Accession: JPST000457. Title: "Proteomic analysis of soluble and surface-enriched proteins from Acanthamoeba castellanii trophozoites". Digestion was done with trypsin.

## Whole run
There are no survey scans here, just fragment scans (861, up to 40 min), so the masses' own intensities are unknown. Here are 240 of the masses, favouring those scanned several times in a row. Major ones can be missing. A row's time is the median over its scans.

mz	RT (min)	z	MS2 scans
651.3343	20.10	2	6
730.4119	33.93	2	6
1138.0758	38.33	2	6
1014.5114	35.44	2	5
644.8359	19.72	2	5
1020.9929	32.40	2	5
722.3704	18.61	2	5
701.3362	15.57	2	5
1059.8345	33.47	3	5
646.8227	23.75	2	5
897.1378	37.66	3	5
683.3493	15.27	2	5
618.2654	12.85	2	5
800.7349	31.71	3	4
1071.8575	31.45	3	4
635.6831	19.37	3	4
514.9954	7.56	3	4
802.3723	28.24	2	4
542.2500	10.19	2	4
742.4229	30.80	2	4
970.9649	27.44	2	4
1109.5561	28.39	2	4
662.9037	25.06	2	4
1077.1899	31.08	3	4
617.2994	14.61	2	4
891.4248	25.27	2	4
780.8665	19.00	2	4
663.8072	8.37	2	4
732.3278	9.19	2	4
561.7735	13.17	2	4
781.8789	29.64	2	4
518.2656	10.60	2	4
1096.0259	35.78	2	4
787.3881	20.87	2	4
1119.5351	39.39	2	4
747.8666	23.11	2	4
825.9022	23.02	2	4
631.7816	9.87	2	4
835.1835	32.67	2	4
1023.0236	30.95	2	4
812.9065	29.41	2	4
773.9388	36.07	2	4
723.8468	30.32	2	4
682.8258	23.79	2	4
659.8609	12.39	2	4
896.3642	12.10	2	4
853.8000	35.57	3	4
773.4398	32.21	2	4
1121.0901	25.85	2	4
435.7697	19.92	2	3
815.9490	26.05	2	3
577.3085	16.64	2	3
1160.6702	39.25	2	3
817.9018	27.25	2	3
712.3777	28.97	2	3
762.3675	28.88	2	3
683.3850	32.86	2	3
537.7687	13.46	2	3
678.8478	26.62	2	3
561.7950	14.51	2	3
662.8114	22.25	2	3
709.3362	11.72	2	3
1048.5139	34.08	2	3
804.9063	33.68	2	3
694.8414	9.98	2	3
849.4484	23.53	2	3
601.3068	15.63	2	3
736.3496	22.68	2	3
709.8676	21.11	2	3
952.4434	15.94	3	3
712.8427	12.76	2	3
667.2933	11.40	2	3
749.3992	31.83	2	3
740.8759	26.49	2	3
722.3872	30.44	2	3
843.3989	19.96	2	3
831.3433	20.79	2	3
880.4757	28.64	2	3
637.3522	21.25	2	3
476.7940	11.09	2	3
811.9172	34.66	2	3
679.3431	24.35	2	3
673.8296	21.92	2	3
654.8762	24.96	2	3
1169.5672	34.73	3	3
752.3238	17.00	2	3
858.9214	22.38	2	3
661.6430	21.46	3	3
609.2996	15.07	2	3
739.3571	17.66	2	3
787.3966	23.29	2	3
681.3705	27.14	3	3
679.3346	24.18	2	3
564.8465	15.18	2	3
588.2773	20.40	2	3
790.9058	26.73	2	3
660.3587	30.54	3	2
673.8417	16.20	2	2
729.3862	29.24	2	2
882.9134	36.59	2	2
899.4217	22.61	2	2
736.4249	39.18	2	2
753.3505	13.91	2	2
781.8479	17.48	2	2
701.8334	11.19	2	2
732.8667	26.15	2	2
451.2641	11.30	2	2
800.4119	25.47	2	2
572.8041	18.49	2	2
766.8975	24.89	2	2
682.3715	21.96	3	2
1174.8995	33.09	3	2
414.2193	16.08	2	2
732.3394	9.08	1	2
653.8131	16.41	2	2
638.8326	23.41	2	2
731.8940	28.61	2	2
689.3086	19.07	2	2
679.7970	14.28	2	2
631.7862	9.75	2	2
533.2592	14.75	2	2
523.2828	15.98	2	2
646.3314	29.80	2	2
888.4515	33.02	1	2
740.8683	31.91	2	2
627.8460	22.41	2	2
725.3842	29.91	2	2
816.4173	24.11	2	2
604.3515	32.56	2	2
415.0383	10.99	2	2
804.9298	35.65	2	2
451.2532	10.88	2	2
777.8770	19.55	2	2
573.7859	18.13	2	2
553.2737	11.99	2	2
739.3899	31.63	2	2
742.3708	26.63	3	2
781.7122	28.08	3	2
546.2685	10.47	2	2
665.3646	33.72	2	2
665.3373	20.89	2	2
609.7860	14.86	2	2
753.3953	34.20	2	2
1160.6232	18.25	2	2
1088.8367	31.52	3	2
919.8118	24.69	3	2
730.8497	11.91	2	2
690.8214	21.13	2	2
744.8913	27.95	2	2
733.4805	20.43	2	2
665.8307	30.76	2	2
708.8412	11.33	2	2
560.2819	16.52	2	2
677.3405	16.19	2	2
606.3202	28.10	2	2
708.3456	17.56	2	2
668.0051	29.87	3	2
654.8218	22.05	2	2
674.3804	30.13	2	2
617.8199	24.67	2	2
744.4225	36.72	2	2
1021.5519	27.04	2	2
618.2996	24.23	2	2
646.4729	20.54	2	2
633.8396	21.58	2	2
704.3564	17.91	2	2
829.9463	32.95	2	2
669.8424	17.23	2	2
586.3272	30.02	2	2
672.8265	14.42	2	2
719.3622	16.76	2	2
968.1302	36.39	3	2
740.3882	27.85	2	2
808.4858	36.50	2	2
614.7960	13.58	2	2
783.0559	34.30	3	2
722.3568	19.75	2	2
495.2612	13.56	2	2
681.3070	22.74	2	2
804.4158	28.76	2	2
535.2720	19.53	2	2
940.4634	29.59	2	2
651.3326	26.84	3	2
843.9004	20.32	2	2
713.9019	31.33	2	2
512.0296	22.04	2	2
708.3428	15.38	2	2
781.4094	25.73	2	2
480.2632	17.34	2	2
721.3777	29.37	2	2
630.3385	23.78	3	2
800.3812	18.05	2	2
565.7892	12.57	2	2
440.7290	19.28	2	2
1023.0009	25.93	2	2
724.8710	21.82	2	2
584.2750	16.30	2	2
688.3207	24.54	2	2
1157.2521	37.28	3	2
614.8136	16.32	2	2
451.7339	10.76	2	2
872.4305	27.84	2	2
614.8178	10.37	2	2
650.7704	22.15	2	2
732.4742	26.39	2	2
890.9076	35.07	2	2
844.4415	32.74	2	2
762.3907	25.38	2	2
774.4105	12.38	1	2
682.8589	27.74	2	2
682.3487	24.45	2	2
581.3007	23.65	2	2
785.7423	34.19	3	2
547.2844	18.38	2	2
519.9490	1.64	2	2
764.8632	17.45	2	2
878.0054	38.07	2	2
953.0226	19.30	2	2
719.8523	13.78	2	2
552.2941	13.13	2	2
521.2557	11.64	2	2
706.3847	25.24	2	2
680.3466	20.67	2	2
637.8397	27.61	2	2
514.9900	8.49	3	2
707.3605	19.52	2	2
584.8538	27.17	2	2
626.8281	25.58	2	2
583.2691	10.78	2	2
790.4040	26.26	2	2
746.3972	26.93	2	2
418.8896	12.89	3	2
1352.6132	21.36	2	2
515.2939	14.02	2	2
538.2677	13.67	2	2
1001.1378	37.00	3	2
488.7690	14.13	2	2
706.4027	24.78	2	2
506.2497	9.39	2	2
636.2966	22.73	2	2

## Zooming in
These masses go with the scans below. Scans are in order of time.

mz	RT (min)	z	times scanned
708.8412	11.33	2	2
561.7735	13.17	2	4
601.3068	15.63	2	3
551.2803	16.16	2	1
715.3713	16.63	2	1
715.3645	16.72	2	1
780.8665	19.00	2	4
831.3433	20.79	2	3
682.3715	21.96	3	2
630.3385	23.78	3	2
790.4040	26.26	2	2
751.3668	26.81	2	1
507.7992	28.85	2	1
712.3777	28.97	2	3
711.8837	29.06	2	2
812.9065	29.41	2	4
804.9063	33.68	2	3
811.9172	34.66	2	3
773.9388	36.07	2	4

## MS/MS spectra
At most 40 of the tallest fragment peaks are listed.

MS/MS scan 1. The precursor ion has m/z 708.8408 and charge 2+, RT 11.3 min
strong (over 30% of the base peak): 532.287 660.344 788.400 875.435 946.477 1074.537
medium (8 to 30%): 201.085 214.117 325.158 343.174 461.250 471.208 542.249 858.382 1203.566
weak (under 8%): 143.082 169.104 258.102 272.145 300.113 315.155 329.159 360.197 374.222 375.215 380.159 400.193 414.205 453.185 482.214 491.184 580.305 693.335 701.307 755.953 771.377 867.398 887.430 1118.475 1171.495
Fragment assignments: 143.082 b2; 201.085 int(AE); 214.117 b3; 325.158 b4-H2O; 343.174 b4; 374.222 y3; 471.208 b5; 542.249 b6; 858.382 y8-NH3; 875.435 y8; 946.477 y9; 1074.537 y10; 1171.495 b12; 1203.566 y11
Proposed sequence: AAAEQAAEEATQAR
How sure: 0.90

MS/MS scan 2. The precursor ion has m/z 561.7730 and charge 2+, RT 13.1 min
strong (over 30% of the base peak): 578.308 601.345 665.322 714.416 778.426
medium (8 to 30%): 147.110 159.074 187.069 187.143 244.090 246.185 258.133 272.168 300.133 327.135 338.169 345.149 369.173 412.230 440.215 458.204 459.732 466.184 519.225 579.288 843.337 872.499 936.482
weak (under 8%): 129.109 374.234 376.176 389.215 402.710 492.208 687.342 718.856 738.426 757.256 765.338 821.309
Fragment assignments: 147.110 y1; 159.074 a2; 187.069 b2; 244.090 b3; 246.185 y2; 327.135 b4-H2O; 345.149 b4; 374.234 y3; 440.215 b5-H2O; 459.732 y9-H2O(2+); 578.308 y5; 665.322 y6; 714.416 y7-CH4SO; 778.426 y7; 936.482 y9
Proposed sequence: DAGTISGM[Oxidation]QVK
How sure: 0.99

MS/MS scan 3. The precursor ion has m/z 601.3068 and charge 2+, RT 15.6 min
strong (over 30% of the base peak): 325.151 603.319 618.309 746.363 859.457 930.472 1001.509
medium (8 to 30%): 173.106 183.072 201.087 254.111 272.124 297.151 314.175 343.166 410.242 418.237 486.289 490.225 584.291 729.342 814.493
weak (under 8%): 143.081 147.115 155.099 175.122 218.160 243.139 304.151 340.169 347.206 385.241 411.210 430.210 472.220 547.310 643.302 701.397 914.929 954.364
Fragment assignments: 143.081 int(AA); 147.115 y1; 183.072 b2-H2O; 201.087 b2; 254.111 b3-H2O; 272.124 b3; 325.151 b4-H2O; 343.166 b4; 347.206 y3; 418.237 y4; 584.291 b6; 618.309 y6; 729.342 y7-NH3; 746.363 y7; 859.457 y8; 930.472 y9; 1001.509 y10
Proposed sequence: EAAALQAEAEAK
How sure: 0.99

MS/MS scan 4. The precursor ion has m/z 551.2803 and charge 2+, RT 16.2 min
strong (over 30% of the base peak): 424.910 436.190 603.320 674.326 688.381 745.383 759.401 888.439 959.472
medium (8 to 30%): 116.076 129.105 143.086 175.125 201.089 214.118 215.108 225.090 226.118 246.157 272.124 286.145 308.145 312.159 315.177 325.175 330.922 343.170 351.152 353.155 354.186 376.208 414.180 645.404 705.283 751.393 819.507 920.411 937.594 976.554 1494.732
Fragment assignments: 143.086 b2; 175.125 y1; 214.118 b3; 246.157 y2; 603.320 y5; 674.326 y6; 745.383 y7; 888.439 y8; 959.472 y9
Proposed sequence: AAAE[Methyl]AAVEEAR
How sure: 0.55
Other candidates: AAAEAAVE[Methyl]EAR (0.10); AAAEAAVEE[Methyl]AR (0.10)
The site of the modification is ambiguous.

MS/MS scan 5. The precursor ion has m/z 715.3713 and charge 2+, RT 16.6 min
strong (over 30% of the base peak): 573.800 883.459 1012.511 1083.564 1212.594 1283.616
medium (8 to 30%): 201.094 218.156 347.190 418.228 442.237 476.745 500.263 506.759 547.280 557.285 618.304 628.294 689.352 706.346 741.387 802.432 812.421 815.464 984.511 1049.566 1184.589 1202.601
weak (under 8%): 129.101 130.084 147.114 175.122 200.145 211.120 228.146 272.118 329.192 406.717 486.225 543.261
Fragment assignments: 129.101 y1-H2O; 130.084 y1-NH3; 147.114 y1; 200.145 a2; 211.120 b2-NH3; 218.156 y2; 228.146 b2; 329.192 a3; 347.190 y3; 406.717 b8(2+); 418.228 y4; 442.237 b9(2+); 486.225 b4; 506.759 b10(2+); 547.280 y5; 557.285 b5; 618.304 y6; 628.294 b6; 689.352 y7; 706.346 p-H2O(2+); 741.387 b7; 802.432 y8; 812.421 b8; 883.459 b9; 984.511 a10; 1012.511 b10; 1083.564 b11; 1184.589 y12-H2O; 1202.601 y12; 1212.594 b12; 1283.616 b13
Proposed sequence: AREEAALAAEAEAK
How sure: 0.90

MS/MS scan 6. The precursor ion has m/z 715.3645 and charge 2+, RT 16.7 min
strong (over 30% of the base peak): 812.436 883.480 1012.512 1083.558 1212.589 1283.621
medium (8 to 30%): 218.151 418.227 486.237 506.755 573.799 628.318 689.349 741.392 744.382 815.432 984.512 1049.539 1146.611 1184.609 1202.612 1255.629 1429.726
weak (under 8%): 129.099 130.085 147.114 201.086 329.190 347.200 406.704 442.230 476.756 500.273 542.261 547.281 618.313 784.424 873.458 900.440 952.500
The same precursor as scan 5 and at about the same time. The peaks in common include scan 5's b13, y1, y2, y4, y5, y6, y7 and y12.
Fragment assignments: 130.085 y1-NH3; 147.114 y1; 201.086 int(EA); 218.151 y2; 329.190 a3; 347.200 y3; 406.704 b8(2+); 418.227 y4; 442.230 b9(2+); 486.237 b4; 506.755 b10(2+); 542.261 b11(2+); 547.281 y5; 618.313 y6; 628.318 b6; 689.349 y7; 741.392 b7; 784.424 y8-H2O; 812.436 b8; 873.458 y9; 883.480 b9; 984.512 a10; 1012.512 b10; 1083.558 b11; 1184.609 y12-H2O; 1202.612 y12; 1212.589 b12; 1255.629 a13; 1283.621 b13; 1429.726 p
Proposed sequence: AREEAALAAEAEAK
How sure: 0.99

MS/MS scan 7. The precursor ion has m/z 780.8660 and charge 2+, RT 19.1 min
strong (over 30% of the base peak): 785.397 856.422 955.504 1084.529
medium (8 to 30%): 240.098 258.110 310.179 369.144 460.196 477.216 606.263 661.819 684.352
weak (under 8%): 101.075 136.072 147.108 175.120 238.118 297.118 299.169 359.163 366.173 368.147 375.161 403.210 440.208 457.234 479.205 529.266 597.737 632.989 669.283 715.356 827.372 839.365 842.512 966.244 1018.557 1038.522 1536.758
Fragment assignments: 101.075 imm Q; 136.072 a1; 240.098 int(QE-H2O); 258.110 int(QE); 310.179 y2; 460.196 b4-NH3; 477.216 b4; 606.263 b5; 661.819 y12-H2O(2+); 684.352 y6; 785.397 y7; 856.422 y8; 955.504 y9; 1084.529 y10
Proposed sequence: YGQQEVATGSMVYK
How sure: 0.98

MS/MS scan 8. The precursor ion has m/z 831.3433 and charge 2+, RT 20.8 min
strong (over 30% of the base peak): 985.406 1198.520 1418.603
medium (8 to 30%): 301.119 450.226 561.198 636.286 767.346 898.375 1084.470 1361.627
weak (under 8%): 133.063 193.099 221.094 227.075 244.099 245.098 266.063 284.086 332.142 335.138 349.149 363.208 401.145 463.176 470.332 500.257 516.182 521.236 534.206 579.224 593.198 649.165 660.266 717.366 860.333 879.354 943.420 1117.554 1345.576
Fragment assignments: 193.099 int(GY-CO); 221.094 int(GY); 227.075 b2-NH3; 244.099 b2; 284.086 b3-NH3; 301.119 b3; 335.138 int(GYN); 349.149 int(QGY); 363.208 y3; 450.226 y4; 561.198 b5-NH3; 636.286 y6; 660.266 b6-NH3; 767.346 y7; 898.375 y8; 985.406 y9; 1084.470 y10; 1198.520 y11; 1361.627 y12; 1418.603 y13
Proposed sequence: DQGYNVSMMADSTSR
How sure: 0.99

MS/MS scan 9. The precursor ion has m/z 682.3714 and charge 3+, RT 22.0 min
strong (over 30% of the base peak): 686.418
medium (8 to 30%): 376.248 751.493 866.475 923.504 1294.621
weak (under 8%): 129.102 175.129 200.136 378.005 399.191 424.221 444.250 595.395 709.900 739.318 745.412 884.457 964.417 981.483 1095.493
Fragment assignments: 200.136 b2; 376.248 y6(2+); 709.900 y12(2+); 745.412 y13(2+); 751.493 y6; 866.475 y15(2+); 923.504 y16(2+); 1294.621 b12
Proposed sequence: AKNELAQHLSSDPLPLRR
How sure: 0.90

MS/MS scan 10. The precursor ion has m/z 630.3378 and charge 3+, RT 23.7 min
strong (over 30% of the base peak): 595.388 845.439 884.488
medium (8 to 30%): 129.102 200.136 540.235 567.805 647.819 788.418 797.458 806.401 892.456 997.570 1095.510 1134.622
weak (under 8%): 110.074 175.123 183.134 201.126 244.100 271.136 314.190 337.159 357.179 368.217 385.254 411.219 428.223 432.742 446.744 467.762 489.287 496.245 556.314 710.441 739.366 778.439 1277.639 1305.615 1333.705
Compared with scan 9, this peptide measures about 156.10 Da lighter. Recurring here: that scan's b2. Moved by the same mass, divided by the ion's charge: scan 9's y6 to 595.388 (y5 here), y15(2+) to 788.418 (y14(2+) here), y16(2+) to 845.439 (y15(2+) here).
Fragment assignments: 110.074 imm H; 175.123 y1; 200.136 b2; 201.126 int(LS); 314.190 b3; 337.159 int(AQH); 357.179 int(NEL); 368.217 y3-NH3; 385.254 y3; 446.744 b8(2+); 556.314 b5; 567.805 y10(2+); 595.388 y5; 647.819 b12(2+); 710.441 y6; 788.418 y14(2+); 797.458 y7; 845.439 y15(2+); 884.488 y8; 892.456 b8; 997.570 y9; 1134.622 y10; 1277.639 b12-NH3; 1333.705 y12
Proposed sequence: AKNELAQHLSSDPLPLR
How sure: 0.99

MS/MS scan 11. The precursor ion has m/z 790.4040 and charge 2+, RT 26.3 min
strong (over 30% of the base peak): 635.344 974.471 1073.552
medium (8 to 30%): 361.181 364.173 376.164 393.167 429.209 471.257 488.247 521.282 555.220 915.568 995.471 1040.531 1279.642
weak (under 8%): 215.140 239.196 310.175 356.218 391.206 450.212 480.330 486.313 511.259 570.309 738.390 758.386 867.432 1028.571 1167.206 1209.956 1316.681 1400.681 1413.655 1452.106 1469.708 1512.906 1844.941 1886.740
Fragment assignments: 393.167 b4; 488.247 b5-H2O; 521.282 y5; 974.471 y9; 1040.531 b10-H2O; 1073.552 y10
Proposed sequence: TSFGIVPIENSTTGR with an M+1 precursor
How sure: 0.85

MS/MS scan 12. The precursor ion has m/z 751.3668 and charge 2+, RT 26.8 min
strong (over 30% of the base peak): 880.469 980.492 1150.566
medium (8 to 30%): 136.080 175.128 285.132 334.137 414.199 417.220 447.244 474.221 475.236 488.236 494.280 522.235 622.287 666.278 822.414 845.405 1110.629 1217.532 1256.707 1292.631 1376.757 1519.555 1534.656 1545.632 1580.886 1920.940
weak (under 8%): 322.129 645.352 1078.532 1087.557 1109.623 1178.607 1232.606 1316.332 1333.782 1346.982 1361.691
Fragment assignments: 334.137 b3-H2O; 475.236 y4; 622.287 y5; 822.414 y7; 880.469 b9; 980.492 y9; 1150.566 y11
Proposed sequence: STYGLTGSIFANDR
How sure: 0.90

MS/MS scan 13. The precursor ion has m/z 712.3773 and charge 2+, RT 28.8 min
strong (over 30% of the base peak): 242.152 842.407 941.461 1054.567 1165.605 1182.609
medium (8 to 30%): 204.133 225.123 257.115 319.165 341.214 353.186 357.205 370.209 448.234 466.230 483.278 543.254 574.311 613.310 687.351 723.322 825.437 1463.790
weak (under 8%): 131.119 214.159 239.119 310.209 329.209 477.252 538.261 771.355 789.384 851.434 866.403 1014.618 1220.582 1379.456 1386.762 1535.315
Fragment assignments: 204.133 y2; 214.159 a2; 225.123 b2-NH3; 242.152 b2; 319.165 y3; 341.214 int(QLV); 353.186 b3-NH3; 370.209 b3; 466.230 y4; 483.278 b4; 613.310 y5; 842.407 y7; 941.461 y8; 1054.567 y9; 1165.605 y10-NH3; 1182.609 y10
Proposed sequence: IQQLVTQFFN[Deamidated]GK
How sure: 0.99

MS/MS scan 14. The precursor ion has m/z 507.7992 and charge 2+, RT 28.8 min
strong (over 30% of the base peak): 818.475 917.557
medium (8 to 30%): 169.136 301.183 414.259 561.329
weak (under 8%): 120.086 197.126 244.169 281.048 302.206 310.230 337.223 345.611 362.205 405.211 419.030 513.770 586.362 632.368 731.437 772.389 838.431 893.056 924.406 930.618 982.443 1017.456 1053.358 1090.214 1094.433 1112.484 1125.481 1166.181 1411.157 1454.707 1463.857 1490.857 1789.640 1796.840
Fragment assignments: 169.136 a2; 197.126 b2; 244.169 y2; 301.183 y3; 405.211 int(SVAF); 414.259 y4; 561.329 y5; 632.368 y6; 731.437 y7; 818.475 y8; 917.557 y9
Proposed sequence: PVSVAFLGPK
How sure: 0.99

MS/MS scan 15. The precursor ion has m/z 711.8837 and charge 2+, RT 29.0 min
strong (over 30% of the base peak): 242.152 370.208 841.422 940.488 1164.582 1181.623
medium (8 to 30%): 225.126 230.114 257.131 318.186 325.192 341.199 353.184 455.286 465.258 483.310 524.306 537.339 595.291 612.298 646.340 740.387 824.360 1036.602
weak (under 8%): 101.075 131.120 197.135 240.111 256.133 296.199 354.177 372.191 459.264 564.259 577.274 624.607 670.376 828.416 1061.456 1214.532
Compared with scan 13, this peptide measures about 0.99 Da lighter. Recurring here: scan 13's b2 and b3. Shifted by that mass: that scan's y3 to 318.186, y7 to 841.422, y8 to 940.488, y10 to 1181.623.
Fragment assignments: 225.126 b2-NH3; 230.114 int(TQ); 242.152 b2; 318.186 y3; 353.184 b3-NH3; 370.208 b3; 465.258 y4; 483.310 b4; 595.291 y5-NH3; 612.298 y5; 646.340 y11-H2O(2+); 740.387 y6; 841.422 y7; 940.488 y8; 1164.582 y10-NH3; 1181.623 y10
Proposed sequence: IQQLVTQFFNGK
How sure: 0.99

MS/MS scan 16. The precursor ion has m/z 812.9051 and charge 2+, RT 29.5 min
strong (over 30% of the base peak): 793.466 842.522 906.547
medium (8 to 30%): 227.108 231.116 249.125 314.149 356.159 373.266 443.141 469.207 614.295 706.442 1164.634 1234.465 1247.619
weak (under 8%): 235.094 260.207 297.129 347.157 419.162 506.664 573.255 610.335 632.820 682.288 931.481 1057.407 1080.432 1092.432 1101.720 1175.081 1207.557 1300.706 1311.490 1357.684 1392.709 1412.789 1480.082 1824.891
Fragment assignments: 227.108 int(PE); 249.125 a2; 260.207 y2; 356.159 int(PEE); 706.442 y6; 793.466 y7; 906.547 y8; 1164.634 y10
Proposed sequence: EFSPEEISSM[Oxidation]VLIK
How sure: 0.90

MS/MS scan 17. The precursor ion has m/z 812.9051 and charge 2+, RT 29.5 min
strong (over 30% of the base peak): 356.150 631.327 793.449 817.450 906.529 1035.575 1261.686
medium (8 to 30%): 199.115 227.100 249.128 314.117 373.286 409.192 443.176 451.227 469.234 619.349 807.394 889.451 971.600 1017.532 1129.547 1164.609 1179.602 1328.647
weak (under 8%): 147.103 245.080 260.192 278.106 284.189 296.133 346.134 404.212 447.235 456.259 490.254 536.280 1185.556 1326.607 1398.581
Same precursor as scan 16 and at about the same time. The peaks in common include that scan's y7, y8 and y10.
Fragment assignments: 227.100 int(PE); 249.128 a2; 260.192 y2; 346.134 b3-H2O; 356.150 int(PEE); 373.286 y3; 443.176 b4-H2O; 469.234 int(PEEI); 631.327 y11(2+); 793.449 y7; 906.529 y8; 1017.532 y9-H2O; 1035.575 y9; 1164.609 y10; 1261.686 y11
Proposed sequence: EFSPEEISSM[Oxidation]VLIK
How sure: 0.99

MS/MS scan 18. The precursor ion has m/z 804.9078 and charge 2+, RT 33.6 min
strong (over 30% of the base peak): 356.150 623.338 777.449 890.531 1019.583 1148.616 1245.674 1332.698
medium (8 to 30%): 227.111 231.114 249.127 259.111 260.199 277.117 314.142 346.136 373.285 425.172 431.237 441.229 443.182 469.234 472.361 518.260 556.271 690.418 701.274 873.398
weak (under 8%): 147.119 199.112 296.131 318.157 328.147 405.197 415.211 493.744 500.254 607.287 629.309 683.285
Relative to scan 17, this peptide measures about 15.99 Da lighter. The peaks in common include scan 17's y2 and y3. Moved by the same mass: that scan's y7 to 777.449, y8 to 890.531, y9 to 1019.583, y10 to 1148.616, y11 to 1245.674.
Fragment assignments: 231.114 int(MV); 249.127 a2; 259.111 b2-H2O; 260.199 y2; 277.117 b2; 346.136 b3-H2O; 373.285 y3; 431.237 int(SMVL); 443.182 b4-H2O; 469.234 int(PEEI); 623.338 y11(2+); 690.418 y6; 701.274 b6-H2O; 777.449 y7; 890.531 y8; 1019.583 y9; 1148.616 y10; 1245.674 y11; 1332.698 y12
Proposed sequence: EFSPEEISSMVLIK
How sure: 0.99

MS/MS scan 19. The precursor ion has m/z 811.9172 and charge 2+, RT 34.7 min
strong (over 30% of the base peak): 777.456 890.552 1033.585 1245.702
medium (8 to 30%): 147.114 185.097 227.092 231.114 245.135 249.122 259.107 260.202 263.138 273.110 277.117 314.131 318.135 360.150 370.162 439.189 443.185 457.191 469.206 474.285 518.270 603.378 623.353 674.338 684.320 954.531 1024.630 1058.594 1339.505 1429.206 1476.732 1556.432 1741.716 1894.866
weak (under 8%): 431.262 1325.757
Fragment assignments: no assignments
Proposed sequence: no reliable match

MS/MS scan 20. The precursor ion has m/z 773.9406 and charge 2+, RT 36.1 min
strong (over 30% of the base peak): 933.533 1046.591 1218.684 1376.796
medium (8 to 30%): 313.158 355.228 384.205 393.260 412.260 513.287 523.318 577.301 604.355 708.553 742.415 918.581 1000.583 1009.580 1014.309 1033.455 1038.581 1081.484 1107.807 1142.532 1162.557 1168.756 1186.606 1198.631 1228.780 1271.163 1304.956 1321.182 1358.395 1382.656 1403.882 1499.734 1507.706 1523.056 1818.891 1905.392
Fragment assignments: 393.260 y3; 933.533 y8; 1046.591 y9; 1218.684 y11; 1376.796 y13
Proposed sequence: VAGTTALLNALEFVK
How sure: 0.90

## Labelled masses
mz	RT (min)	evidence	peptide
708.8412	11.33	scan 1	AAAEQAAEEATQAR
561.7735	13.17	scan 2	DAGTISGM[Oxidation]QVK
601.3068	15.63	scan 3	EAAALQAEAEAK
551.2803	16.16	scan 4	AAAE[Methyl]AAVEEAR (uncertain)
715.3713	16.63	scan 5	AREEAALAAEAEAK
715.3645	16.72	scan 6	AREEAALAAEAEAK
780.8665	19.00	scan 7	YGQQEVATGSMVYK
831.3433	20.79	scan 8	DQGYNVSMMADSTSR
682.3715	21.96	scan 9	AKNELAQHLSSDPLPLRR
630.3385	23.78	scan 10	AKNELAQHLSSDPLPLR
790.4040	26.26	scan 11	TSFGIVPIENSTTGR with an M+1 precursor
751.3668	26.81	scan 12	STYGLTGSIFANDR
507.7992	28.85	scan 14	PVSVAFLGPK
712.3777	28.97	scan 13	IQQLVTQFFN[Deamidated]GK
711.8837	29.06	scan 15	IQQLVTQFFNGK
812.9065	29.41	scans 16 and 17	EFSPEEISSM[Oxidation]VLIK
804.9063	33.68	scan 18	EFSPEEISSMVLIK
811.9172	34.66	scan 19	unlabelled
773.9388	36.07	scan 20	VAGTTALLNALEFVK